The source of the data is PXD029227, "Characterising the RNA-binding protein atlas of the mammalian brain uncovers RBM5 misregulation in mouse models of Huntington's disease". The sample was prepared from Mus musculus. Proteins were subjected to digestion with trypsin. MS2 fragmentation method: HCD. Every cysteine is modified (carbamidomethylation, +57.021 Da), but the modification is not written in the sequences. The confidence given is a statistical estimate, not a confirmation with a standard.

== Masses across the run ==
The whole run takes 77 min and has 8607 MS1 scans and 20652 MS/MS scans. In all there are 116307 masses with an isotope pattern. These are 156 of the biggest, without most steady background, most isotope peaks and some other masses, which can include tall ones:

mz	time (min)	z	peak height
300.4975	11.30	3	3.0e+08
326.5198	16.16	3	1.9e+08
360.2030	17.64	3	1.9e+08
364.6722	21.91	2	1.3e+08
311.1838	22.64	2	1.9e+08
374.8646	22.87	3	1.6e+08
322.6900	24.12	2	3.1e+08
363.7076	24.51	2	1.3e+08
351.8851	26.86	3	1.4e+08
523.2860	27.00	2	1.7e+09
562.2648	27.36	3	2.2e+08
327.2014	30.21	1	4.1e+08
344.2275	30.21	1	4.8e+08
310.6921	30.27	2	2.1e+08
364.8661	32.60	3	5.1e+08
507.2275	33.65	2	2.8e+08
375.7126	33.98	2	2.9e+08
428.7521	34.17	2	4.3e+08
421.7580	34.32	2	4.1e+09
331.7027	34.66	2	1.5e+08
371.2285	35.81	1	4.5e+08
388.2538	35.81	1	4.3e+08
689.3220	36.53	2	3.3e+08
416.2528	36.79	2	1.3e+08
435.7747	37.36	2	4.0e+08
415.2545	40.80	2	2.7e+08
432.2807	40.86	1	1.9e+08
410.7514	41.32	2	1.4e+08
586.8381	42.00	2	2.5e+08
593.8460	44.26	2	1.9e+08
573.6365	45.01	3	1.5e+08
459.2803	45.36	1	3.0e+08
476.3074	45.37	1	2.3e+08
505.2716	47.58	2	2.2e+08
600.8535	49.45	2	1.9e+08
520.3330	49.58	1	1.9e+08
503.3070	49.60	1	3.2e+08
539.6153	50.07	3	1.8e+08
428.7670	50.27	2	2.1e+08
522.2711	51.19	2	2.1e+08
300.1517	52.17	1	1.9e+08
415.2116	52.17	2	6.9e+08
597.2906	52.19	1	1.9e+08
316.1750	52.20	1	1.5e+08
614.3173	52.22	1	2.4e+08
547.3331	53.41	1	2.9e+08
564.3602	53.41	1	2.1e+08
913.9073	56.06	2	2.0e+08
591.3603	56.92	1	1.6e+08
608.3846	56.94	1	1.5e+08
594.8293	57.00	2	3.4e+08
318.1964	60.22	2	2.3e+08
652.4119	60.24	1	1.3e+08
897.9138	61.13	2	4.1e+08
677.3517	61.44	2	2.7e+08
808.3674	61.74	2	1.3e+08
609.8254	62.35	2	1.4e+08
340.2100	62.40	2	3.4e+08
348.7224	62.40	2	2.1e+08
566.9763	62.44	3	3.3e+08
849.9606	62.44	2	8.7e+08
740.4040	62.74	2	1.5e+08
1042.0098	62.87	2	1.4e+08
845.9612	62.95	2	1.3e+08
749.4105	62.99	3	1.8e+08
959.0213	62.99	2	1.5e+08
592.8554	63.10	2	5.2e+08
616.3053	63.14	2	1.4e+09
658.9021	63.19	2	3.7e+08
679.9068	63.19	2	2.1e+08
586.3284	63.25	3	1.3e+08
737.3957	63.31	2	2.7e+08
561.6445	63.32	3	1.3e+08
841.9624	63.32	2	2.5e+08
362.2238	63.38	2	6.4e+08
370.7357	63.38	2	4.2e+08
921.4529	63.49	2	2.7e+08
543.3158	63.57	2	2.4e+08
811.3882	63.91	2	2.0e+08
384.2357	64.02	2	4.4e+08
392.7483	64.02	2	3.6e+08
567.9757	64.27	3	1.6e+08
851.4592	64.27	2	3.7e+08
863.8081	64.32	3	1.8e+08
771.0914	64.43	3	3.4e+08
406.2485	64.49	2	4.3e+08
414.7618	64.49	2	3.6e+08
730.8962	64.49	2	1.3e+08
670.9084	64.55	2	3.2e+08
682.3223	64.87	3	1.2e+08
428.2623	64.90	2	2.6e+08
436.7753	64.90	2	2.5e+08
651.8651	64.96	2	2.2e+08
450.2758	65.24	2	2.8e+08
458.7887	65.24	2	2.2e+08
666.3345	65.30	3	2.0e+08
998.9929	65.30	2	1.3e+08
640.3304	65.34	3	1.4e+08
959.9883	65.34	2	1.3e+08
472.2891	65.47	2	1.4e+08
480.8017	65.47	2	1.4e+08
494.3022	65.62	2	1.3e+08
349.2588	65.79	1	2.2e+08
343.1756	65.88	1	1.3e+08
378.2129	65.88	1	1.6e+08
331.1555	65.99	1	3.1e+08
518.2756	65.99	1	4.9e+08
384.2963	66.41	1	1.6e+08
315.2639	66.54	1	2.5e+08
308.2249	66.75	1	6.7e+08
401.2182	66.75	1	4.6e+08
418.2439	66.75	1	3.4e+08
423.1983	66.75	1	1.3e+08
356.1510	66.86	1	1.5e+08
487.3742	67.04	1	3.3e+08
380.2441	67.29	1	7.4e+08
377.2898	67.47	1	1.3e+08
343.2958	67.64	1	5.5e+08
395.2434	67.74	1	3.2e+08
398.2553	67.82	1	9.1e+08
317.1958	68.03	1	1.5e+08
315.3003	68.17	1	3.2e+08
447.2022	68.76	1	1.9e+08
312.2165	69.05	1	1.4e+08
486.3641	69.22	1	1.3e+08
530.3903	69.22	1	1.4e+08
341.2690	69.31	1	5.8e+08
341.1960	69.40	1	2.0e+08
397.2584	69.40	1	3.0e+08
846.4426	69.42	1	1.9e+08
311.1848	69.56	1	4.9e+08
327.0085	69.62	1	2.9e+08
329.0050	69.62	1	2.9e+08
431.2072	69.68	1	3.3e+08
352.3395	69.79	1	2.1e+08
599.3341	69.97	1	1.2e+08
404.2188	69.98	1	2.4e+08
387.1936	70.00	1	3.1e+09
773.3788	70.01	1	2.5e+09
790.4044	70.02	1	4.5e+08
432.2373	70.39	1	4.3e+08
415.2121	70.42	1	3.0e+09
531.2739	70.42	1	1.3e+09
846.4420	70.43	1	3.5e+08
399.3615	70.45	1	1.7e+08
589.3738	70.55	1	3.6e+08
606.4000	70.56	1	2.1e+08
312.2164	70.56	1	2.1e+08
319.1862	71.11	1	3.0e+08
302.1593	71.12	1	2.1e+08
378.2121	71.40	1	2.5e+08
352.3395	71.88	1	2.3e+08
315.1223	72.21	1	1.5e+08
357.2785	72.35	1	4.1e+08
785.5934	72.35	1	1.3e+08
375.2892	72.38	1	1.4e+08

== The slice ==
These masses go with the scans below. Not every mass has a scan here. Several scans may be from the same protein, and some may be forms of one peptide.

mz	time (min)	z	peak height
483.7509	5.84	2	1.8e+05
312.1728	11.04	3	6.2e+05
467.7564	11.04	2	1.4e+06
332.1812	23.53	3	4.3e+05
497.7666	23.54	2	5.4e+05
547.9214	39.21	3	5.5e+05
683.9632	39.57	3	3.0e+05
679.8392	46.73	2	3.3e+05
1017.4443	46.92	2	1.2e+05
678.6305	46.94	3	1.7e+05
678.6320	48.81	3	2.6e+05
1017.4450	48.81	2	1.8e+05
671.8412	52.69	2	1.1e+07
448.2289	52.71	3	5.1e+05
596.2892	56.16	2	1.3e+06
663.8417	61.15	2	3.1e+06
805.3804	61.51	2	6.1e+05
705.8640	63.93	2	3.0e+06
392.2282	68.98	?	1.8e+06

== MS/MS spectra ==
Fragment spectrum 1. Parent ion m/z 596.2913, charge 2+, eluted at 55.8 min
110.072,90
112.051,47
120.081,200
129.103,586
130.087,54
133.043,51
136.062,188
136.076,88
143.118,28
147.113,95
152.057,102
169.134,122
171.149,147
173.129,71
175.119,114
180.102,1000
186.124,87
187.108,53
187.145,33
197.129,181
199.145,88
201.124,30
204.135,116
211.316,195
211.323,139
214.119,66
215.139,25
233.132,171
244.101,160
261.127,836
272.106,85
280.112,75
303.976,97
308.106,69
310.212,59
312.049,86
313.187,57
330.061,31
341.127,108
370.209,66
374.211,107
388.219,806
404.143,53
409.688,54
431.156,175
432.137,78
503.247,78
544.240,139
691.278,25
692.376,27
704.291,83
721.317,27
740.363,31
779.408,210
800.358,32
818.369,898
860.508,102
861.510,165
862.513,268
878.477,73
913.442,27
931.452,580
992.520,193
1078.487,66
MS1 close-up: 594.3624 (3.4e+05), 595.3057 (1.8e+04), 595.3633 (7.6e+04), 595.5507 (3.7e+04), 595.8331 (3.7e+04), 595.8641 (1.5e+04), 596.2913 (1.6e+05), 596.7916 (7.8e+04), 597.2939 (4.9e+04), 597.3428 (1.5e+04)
Explained peaks:
147.11 y1
204.14 y2
388.22 y4
503.25 y5
721.32 y6
818.37 y7
409.69 y7++
931.45 y8
1078.49 y9
261.13 b2
374.21 b3
129.10 y1-H2O
130.09 y1-NH3
186.12 y2-H2O
187.11 y2-NH3
370.21 y4-H2O
704.29 y6-NH3
800.36 y7-H2O
913.44 y8-H2O
197.13 b2-CH4SO
310.21 b3-CH4SO
740.36 b6-CH4SO
233.13 a2
431.16 internal PW[Dioxidation]D
544.24 internal LPW[Dioxidation]D
Plausible peptides: {"IM[Oxidation]LPW[Dioxidation]DPSGK": "probable, 90%"}
Source protein: Small ribosomal subunit protein uS3 (Rps3, P62908)

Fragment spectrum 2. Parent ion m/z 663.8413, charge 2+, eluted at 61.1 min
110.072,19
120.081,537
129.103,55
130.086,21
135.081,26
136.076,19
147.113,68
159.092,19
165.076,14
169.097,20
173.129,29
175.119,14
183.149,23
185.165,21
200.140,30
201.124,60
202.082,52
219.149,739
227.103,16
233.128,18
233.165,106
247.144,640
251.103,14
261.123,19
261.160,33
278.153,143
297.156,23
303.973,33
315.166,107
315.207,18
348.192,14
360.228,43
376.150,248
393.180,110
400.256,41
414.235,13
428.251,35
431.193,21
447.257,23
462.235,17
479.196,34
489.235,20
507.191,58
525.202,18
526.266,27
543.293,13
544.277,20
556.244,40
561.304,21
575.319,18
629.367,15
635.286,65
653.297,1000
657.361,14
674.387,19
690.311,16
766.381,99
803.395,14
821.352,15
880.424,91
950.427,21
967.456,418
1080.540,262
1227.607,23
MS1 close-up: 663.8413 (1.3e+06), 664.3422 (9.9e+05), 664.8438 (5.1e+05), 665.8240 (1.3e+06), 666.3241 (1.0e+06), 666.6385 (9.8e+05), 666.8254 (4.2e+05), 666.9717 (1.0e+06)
Explained peaks:
147.11 y1
278.15 y2
393.18 y3
556.24 y4
653.30 y5
766.38 y6
880.42 y7
967.46 y8
1080.54 y9
1227.61 y10
247.14 b2
360.23 b3
447.26 b4
561.30 b5
674.39 b6
129.10 y1-H2O
130.09 y1-NH3
376.15 y3-NH3
635.29 y5-H2O
950.43 y8-NH3
543.29 b5-H2O
544.28 b5-NH3
657.36 b6-NH3
219.15 a2
173.13 internal IS-CO
201.12 internal IS
202.08 internal SN
233.13 internal PY-CO
233.17 internal FI-CO
261.12 internal PY
261.16 internal FI
297.16 internal ISN-H2O
315.17 internal ISN
348.19 internal FIS
428.25 internal ISNI
462.24 internal FISN
489.24 internal IPYD
507.19 internal PYDM
120.08 immonium F
136.08 immonium Y
Plausible peptides: {"VFISNIPYDMK": "confident, 99%"}
Source protein: Myelin expression factor 2 (Myef2, Q8C854)

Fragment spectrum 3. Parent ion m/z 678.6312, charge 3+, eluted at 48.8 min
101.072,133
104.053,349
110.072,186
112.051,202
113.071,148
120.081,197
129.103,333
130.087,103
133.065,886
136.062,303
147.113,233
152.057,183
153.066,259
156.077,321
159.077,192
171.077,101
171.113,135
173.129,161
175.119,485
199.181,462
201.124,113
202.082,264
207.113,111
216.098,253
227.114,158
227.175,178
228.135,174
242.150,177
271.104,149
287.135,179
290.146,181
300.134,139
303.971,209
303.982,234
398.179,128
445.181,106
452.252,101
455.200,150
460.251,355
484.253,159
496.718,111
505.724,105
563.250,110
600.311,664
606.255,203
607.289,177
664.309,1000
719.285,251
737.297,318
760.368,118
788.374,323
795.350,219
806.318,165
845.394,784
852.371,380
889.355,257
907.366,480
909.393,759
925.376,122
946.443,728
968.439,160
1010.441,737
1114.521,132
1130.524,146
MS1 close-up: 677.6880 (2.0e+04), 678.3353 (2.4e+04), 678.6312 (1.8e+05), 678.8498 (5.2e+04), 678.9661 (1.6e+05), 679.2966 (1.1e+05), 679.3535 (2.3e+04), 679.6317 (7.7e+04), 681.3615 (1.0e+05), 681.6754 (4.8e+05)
Explained peaks:
175.12 y1
290.15 y2
460.25 y4
607.29 y5
664.31 y6
795.35 y7
398.18 y7++
852.37 y8
909.39 y9
455.20 y9++
1010.44 y10
505.72 y10++
171.11 b2
228.14 b3
606.26 b7
737.30 b8
925.38 b10
600.31 y6-CH4SO
788.37 y8-CH4SO
845.39 y9-CH4SO
946.44 y10-CH4SO
496.72 y10-H2O++
719.29 b8-H2O
806.32 b9-H2O
907.37 b10-H2O
159.08 internal TG
173.13 internal TV-CO
201.12 internal TV
202.08 internal GGS
216.10 internal TGG
104.05 immonium M
Plausible peptides: {"LGGSM[Oxidation]SGMSTVTGGMGM[Oxidation]GLDR": "probable, 90%", "LGGSMSGM[Oxidation]STVTGGMGM[Oxidation]GLDR": "unlikely, 5%"}
The peaks do not settle the modification site.
Source protein: a variant or close relative of Myelin expression factor 2 (Myef2, Q8C854)

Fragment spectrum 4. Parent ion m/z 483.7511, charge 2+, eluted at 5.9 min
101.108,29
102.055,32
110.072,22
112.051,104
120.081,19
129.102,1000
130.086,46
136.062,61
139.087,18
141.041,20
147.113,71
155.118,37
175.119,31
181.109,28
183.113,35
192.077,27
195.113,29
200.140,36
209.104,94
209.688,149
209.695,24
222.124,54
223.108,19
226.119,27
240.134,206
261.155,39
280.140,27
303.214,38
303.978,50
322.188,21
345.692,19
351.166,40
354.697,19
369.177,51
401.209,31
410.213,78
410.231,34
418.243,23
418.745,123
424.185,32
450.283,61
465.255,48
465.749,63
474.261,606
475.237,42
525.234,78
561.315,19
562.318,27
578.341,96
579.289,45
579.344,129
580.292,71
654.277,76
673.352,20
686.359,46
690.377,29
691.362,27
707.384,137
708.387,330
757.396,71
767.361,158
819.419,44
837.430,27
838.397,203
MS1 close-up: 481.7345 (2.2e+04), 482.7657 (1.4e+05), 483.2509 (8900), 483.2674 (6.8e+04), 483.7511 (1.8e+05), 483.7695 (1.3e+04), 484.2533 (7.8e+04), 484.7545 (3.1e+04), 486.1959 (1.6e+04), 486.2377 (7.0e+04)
Explained peaks:
147.11 y1
261.16 y2
424.19 y3
525.23 y4
654.28 y5
767.36 y6
838.40 y7
200.14 b2
129.10 y1-H2O
130.09 y1-NH3
183.11 b2-NH3
101.11 a1
475.24 prec-NH3++
102.06 immonium E
Plausible peptides: {"KALETM[Dioxidation]NK": "probable, 90%"}
Source protein: Myelin expression factor 2 (Myef2, Q8C854)

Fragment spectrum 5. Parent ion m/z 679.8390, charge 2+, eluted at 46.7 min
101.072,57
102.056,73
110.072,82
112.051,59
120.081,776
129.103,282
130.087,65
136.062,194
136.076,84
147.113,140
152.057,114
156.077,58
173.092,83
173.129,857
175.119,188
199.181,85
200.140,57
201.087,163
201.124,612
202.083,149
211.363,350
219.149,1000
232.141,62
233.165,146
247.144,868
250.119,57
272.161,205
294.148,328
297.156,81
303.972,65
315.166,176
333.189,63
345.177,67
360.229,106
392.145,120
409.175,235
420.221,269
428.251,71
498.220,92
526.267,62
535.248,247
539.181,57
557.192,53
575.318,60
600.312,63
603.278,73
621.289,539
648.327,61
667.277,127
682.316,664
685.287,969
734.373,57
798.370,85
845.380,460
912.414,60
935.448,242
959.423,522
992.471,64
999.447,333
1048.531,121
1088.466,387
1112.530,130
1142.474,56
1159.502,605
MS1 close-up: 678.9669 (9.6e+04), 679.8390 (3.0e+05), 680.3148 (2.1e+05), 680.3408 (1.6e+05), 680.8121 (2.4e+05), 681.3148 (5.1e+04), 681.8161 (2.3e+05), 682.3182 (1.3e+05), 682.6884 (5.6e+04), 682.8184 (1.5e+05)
Compared with scan 2, this peptide measures about 32.00 Da heavier. Shared peaks include that scan's b2, b3 and y1. Moved by the same mass: that scan's y5 to 685.29, y6 to 798.37, y7 to 912.41, y8 to 999.45, y9 to 1112.53.
Explained peaks:
147.11 y1
294.15 y2
409.18 y3
685.29 y5
798.37 y6
912.41 y7
999.45 y8
1112.53 y9
247.14 b2
360.23 b3
129.10 y1-H2O
130.09 y1-NH3
345.18 y3-CH4SO
392.15 y3-NH3
621.29 y5-CH4SO
667.28 y5-H2O
734.37 y6-CH4SO
935.45 y8-CH4SO
1048.53 y9-CH4SO
219.15 a2
173.13 internal IS-CO
201.12 internal IS
202.08 internal SN
297.16 internal ISN-H2O
315.17 internal ISN
428.25 internal ISNI
539.18 internal P[Oxidation]YDM[Oxidation]
120.08 immonium F
136.08 immonium Y
Plausible peptides: {"VFISNIP[Oxidation]YDM[Oxidation]K": "likely, 75%"}
Source protein: Myelin expression factor 2 (Myef2, Q8C854), if the peptide is right

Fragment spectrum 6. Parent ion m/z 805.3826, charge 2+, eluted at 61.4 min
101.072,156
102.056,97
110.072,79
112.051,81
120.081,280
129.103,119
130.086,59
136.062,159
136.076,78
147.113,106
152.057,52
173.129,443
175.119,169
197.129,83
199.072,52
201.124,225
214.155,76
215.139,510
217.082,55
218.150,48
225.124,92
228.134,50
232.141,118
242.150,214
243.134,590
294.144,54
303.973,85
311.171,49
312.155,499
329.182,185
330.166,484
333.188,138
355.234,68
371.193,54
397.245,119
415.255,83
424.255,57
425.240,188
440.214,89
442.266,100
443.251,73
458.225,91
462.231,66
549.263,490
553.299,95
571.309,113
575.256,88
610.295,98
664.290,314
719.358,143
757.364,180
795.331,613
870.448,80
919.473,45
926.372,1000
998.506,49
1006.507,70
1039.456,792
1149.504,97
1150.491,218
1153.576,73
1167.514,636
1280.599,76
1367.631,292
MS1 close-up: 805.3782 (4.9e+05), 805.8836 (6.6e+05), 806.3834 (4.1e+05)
Explained peaks:
175.12 y1
232.14 y2
333.19 y3
462.23 y4
549.26 y5
664.29 y6
795.33 y7
926.37 y8
1039.46 y9
1167.51 y10
1280.60 y11
1367.63 y12
243.13 b2
330.17 b3
443.25 b4
571.31 b5
1149.50 y10-H2O
1150.49 y10-NH3
575.26 y10-H2O++
225.12 b2-H2O
312.16 b3-H2O
425.24 b4-H2O
553.30 b5-H2O
215.14 a2
415.26 a4
173.13 internal SI-CO
199.07 internal ES-H2O
201.12 internal SI
214.16 internal IQ-CO
217.08 internal ES
242.15 internal IQ
311.17 internal SIQ-H2O
329.18 internal SIQ
355.23 internal IQL
442.27 internal SIQL
458.23 internal ESIQ
101.07 immonium Q
102.06 immonium E
Plausible peptides: {"IESIQLMMDSETGR": "confident, 99%"}
Source protein: RNA-binding protein 39 (Rbm39, Q8VH51)

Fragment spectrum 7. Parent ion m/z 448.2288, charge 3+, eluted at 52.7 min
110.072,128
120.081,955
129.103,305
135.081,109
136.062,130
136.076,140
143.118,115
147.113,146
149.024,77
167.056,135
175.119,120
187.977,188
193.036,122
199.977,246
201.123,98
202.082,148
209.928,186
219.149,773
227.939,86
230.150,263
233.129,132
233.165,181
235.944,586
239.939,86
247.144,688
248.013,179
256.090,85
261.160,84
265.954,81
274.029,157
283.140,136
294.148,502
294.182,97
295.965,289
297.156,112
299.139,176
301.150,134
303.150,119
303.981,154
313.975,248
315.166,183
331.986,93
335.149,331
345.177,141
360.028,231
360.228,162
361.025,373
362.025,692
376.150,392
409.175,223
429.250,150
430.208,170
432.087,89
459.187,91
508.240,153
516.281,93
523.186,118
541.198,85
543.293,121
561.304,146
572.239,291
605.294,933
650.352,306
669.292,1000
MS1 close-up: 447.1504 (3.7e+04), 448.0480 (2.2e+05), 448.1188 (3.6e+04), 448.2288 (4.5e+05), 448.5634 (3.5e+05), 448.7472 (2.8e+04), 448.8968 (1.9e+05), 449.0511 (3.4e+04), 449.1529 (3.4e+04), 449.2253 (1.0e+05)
Compared with scan 2, the neutral mass is about 16.00 Da heavier. Recurring here: scan 2's b2, b3, b5 and y1. Shifted by that mass: that scan's y2 to 294.15, y3 to 409.18, y4 to 572.24, y5 to 669.29.
Explained peaks:
147.11 y1
294.15 y2
409.18 y3
572.24 y4
669.29 y5
335.15 y5++
247.14 b2
360.23 b3
561.30 b5
129.10 y1-H2O
230.15 y2-CH4SO
345.18 y3-CH4SO
508.24 y4-CH4SO
605.29 y5-CH4SO
303.15 y5-CH4SO++
429.25 b4-H2O
543.29 b5-H2O
219.15 a2
297.16 internal ISN-H2O
315.17 internal ISN
376.15 internal PYD
523.19 internal PYDM[Oxidation]
120.08 immonium F
136.08 immonium Y
Plausible peptides: {"VFISNIPYDM[Oxidation]K": "confident, 99%"}
Source protein: Myelin expression factor 2 (Myef2, Q8C854)

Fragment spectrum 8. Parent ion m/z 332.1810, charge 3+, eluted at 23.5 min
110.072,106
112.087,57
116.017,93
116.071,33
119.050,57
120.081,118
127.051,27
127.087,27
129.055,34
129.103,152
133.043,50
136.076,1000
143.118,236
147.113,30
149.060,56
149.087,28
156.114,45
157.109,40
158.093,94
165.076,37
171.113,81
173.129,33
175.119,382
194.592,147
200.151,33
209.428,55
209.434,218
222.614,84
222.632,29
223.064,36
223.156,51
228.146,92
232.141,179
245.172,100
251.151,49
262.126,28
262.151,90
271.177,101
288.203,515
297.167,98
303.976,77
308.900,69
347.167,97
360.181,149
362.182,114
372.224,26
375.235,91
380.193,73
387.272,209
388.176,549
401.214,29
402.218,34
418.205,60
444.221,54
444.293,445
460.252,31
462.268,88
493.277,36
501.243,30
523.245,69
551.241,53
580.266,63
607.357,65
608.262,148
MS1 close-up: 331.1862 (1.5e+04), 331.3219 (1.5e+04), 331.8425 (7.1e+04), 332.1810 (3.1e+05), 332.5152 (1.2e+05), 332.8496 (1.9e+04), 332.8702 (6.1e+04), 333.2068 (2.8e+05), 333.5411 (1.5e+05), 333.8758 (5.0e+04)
Explained peaks:
175.12 y1
288.20 y2
387.27 y3
444.29 y4
607.36 y5
228.15 b2
388.18 b3
194.59 b3++
551.24 b4
608.26 b5
157.11 y1-H2O
158.09 y1-NH3
271.18 y2-NH3
200.15 a2
360.18 a3
523.25 a4
580.27 a5
112.09 immonium R-NH3
133.04 immonium C(cam)
136.08 immonium Y
Plausible peptides: {"RACYGVLR": "confident, 99%"}
Source protein: Small ribosomal subunit protein uS3 (Rps3, P62908)

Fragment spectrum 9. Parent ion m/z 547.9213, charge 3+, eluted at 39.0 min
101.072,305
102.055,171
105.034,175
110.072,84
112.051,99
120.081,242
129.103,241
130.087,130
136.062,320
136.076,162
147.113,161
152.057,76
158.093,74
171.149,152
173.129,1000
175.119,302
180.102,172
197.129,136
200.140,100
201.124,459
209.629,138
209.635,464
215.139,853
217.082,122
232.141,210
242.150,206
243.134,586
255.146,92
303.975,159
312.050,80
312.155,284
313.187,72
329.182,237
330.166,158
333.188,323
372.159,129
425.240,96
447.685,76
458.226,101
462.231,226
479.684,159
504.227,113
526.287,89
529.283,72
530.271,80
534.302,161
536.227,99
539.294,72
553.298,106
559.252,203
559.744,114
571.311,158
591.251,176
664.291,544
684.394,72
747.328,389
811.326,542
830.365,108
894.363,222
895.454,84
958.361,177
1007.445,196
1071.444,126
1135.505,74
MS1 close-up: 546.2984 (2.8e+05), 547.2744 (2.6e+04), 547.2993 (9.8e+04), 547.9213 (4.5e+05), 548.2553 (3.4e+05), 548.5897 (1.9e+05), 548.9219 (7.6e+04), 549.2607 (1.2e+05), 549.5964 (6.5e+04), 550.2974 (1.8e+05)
Against scan 6, the neutral mass is about 31.99 Da heavier. Recurring here: that scan's b2, b3, b5, y1, y2, y3, y4 and y6. Shifted by that mass: scan 6's y8 to 958.36, y9 to 1071.44.
Explained peaks:
175.12 y1
232.14 y2
333.19 y3
462.23 y4
664.29 y6
811.33 y7
958.36 y8
479.68 y8++
1071.44 y9
536.23 y9++
243.13 b2
330.17 b3
571.31 b5
684.39 b6
158.09 y1-NH3
747.33 y7-CH4SO
894.36 y8-CH4SO
447.69 y8-CH4SO++
1007.45 y9-CH4SO
504.23 y9-CH4SO++
1135.51 y10-CH4SO
591.25 y10-H2O++
312.16 b3-H2O
425.24 b4-H2O
553.30 b5-H2O
215.14 a2
329.18 internal SIQ
458.23 internal ESIQ
101.07 immonium Q
102.06 immonium E
Plausible peptides: {"IESIQLM[Oxidation]M[Oxidation]DSETGR": "confident, 99%"}
Source protein: RNA-binding protein 39 (Rbm39, Q8VH51)

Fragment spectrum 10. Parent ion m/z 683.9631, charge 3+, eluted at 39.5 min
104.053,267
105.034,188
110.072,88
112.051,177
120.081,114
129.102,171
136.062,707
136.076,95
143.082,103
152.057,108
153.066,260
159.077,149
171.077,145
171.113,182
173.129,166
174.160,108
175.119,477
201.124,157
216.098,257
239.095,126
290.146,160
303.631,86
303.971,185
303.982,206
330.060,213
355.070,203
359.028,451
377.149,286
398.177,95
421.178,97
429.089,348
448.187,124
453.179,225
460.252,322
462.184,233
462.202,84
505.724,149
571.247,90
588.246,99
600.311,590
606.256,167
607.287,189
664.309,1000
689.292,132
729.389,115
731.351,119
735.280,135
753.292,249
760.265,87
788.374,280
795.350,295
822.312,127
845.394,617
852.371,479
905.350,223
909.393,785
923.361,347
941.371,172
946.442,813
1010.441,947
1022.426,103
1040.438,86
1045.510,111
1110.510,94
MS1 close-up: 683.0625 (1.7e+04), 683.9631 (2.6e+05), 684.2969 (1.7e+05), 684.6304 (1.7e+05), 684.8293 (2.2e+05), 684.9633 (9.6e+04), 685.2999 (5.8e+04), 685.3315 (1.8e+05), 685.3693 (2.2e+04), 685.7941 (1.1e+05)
Explained peaks:
175.12 y1
290.15 y2
460.25 y4
607.29 y5
664.31 y6
795.35 y7
398.18 y7++
852.37 y8
909.39 y9
1010.44 y10
505.72 y10++
171.11 b2
753.29 b8
941.37 b10
1040.44 b11
600.31 y6-CH4SO
731.35 y7-CH4SO
788.37 y8-CH4SO
845.39 y9-CH4SO
946.44 y10-CH4SO
1045.51 y11-CH4SO
735.28 b8-H2O
822.31 b9-H2O
923.36 b10-H2O
1022.43 b11-H2O
159.08 internal TG
173.13 internal TV-CO
201.12 internal TV
216.10 internal TGG
104.05 immonium M
Plausible peptides: {"LGGSMSGM[Dioxidation]STVTGGMGM[Oxidation]GLDR": "possible, 45%", "LGGSM[Dioxidation]SGMSTVTGGMGM[Oxidation]GLDR": "possible, 40%"}
The peaks do not settle the modification site.
Source protein: a variant or close relative of Myelin expression factor 2 (Myef2, Q8C854)

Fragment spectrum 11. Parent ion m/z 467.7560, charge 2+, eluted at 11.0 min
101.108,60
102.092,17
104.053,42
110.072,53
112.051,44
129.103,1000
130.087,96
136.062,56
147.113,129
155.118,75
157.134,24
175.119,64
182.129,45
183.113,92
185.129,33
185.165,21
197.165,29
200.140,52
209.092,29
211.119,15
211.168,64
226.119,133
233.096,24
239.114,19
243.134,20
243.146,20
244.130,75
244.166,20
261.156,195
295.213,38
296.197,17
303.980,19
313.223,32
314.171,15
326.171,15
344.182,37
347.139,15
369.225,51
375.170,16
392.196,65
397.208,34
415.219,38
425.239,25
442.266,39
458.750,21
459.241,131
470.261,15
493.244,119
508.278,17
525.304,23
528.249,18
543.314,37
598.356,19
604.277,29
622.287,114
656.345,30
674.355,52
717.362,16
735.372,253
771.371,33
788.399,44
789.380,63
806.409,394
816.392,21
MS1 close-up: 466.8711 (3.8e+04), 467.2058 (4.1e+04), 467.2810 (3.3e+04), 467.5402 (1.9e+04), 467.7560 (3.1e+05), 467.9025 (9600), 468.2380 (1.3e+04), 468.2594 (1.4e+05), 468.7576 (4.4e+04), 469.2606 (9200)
Against scan 4, this peptide measures about 31.99 Da lighter. Recurring here: that scan's b2, y1 and y2. Moved by the same mass: scan 4's y3 to 392.20, y4 to 493.24, y5 to 622.29, y6 to 735.37, y7 to 806.41.
Explained peaks:
147.11 y1
261.16 y2
392.20 y3
493.24 y4
622.29 y5
735.37 y6
806.41 y7
200.14 b2
313.22 b3
442.27 b4
543.31 b5
674.36 b6
788.40 b7
129.10 y1-H2O
130.09 y1-NH3
243.15 y2-H2O
244.13 y2-NH3
375.17 y3-NH3
604.28 y5-H2O
717.36 y6-H2O
789.38 y7-NH3
182.13 b2-H2O
183.11 b2-NH3
295.21 b3-H2O
296.20 b3-NH3
425.24 b4-NH3
525.30 b5-H2O
656.35 b6-H2O
771.37 b7-NH3
101.11 a1
458.75 prec-H2O++
459.24 prec-NH3++
157.13 internal AL-CO
185.13 internal AL
233.10 internal TM
243.13 internal LE
314.17 internal ALE
326.17 internal LET-H2O
344.18 internal LET
347.14 internal TMN
415.22 internal ALET
104.05 immonium M
Plausible peptides: {"KALETMNK": "confident, 99%"}
Source protein: Myelin expression factor 2 (Myef2, Q8C854)

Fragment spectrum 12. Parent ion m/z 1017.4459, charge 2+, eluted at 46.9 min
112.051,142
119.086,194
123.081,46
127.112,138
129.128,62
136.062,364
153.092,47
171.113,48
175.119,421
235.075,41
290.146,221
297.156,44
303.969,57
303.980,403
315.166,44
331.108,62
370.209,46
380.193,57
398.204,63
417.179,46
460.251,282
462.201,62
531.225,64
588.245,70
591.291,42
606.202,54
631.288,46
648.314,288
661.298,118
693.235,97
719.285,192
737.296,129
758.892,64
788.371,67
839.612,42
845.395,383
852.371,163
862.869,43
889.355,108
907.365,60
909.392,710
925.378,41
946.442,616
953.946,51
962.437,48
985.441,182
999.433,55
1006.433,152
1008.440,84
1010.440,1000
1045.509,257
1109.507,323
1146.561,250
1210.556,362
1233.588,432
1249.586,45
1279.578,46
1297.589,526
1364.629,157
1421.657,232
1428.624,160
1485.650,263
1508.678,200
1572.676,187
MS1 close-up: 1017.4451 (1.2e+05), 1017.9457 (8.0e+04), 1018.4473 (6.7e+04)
The same neutral mass as scan 3, at another charge, but 2 min earlier. A modification may sit on another residue here, which would move the fragments between the two sites. The peaks in common include that scan's b8, b10, y1, y2, y4, y8, y9 and y10.
Explained peaks:
175.12 y1
290.15 y2
460.25 y4
591.29 y5
648.31 y6
852.37 y8
909.39 y9
1010.44 y10
1109.51 y11
1210.56 y12
1297.59 y13
1428.62 y14
1485.65 y15
1572.68 y16
171.11 b2
315.17 b4
462.20 b5
737.30 b8
925.38 b10
631.29 y6-NH3
788.37 y8-CH4SO
845.40 y9-CH4SO
946.44 y10-CH4SO
1045.51 y11-CH4SO
1146.56 y12-CH4SO
1233.59 y13-CH4SO
1279.58 y13-H2O
1364.63 y14-CH4SO
1421.66 y15-CH4SO
1508.68 y16-CH4SO
297.16 b4-H2O
398.20 b5-CH4SO
531.23 b6-H2O
588.25 b7-H2O
719.29 b8-H2O
907.37 b10-H2O
1006.43 b11-H2O
985.44 prec-CH4SO++
1008.44 prec-H2O++
235.08 internal SM[Oxidation]
417.18 internal MGLD
Plausible peptides: {"LGGSM[Oxidation]SGMSTVTGGM[Oxidation]GMGLDR": "confident, 99%"}
Source protein: a variant or close relative of Myelin expression factor 2 (Myef2, Q8C854)

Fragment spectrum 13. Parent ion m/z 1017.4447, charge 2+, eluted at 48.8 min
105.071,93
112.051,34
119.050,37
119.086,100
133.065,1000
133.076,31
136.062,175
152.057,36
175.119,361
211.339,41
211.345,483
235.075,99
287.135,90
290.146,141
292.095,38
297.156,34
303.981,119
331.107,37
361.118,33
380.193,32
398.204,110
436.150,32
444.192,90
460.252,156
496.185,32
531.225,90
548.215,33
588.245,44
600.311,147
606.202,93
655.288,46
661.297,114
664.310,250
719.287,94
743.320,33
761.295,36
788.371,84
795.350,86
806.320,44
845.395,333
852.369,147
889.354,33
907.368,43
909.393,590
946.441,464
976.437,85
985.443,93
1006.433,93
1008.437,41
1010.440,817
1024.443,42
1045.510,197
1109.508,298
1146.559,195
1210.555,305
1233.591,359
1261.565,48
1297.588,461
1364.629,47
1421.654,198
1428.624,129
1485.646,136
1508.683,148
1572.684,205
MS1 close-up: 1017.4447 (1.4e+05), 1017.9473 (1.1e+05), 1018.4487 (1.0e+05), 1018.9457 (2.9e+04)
Same precursor as scan 12, but 2 min later. A modification may sit on another residue here, which would move the fragments between the two sites. Recurring here: scan 12's y9, y10, y11, y12, y13, y14, y15 and y16.
Explained peaks:
175.12 y1
290.15 y2
460.25 y4
664.31 y6
795.35 y7
852.37 y8
909.39 y9
1010.44 y10
1109.51 y11
1210.56 y12
1297.59 y13
1428.62 y14
1485.65 y15
1572.68 y16
1024.44 b11
600.31 y6-CH4SO
788.37 y8-CH4SO
845.40 y9-CH4SO
946.44 y10-CH4SO
1045.51 y11-CH4SO
1146.56 y12-CH4SO
1233.59 y13-CH4SO
1364.63 y14-CH4SO
1421.65 y15-CH4SO
1508.68 y16-CH4SO
297.16 b4-H2O
398.20 b5-CH4SO
444.19 b5-H2O
531.23 b6-H2O
588.25 b7-H2O
719.29 b8-H2O
806.32 b9-H2O
907.37 b10-H2O
1006.43 b11-H2O
985.44 prec-CH4SO++
1008.44 prec-H2O++
235.08 internal SM[Oxidation]
292.10 internal GSM[Oxidation]
Plausible peptides: {"LGGSM[Oxidation]SGMSTVTGGMGM[Oxidation]GLDR": "confident, 98%"}
Source protein: a variant or close relative of Myelin expression factor 2 (Myef2, Q8C854)

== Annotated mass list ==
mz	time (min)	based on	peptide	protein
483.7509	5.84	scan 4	KALETM[Dioxidation]NK	Myef2
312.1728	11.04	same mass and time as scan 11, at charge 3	KALETMNK	Myef2
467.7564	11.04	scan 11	KALETMNK	Myef2
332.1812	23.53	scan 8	RACYGVLR	Rps3
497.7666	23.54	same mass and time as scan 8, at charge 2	RACYGVLR	Rps3
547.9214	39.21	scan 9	IESIQLM[Oxidation]M[Oxidation]DSETGR	Rbm39
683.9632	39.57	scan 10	LGGSMSGM[Dioxidation]STVTGGMGM[Oxidation]GLDR (site uncertain)	a variant or close relative of Myef2
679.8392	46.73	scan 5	VFISNIP[Oxidation]YDM[Oxidation]K (uncertain)	Myef2, if the peptide is right
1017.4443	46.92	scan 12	LGGSM[Oxidation]SGMSTVTGGM[Oxidation]GMGLDR	a variant or close relative of Myef2
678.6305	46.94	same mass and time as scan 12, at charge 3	LGGSM[Oxidation]SGMSTVTGGM[Oxidation]GMGLDR	a variant or close relative of Myef2
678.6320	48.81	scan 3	LGGSM[Oxidation]SGMSTVTGGMGM[Oxidation]GLDR (site uncertain)	a variant or close relative of Myef2
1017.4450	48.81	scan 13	LGGSM[Oxidation]SGMSTVTGGMGM[Oxidation]GLDR	a variant or close relative of Myef2
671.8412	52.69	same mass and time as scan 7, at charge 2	VFISNIPYDM[Oxidation]K	Myef2
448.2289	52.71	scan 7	VFISNIPYDM[Oxidation]K	Myef2
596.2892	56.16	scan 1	IM[Oxidation]LPW[Dioxidation]DPSGK	Rps3
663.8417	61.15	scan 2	VFISNIPYDMK	Myef2
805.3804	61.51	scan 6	IESIQLMMDSETGR	Rbm39
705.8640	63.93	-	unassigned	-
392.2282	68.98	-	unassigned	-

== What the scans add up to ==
- Scans 1 and 8: 2 peptides of Small ribosomal subunit protein uS3 (Rps3, P62908). These scans cover residues 117-124 and 188-197 of its 243 residues.
- Scans 2, 3, 4, 7, 10, 11, 12 and 13: 3 peptides of Myelin expression factor 2 (Myef2, Q8C854) or of its close relatives. Scan 5 may belong here too.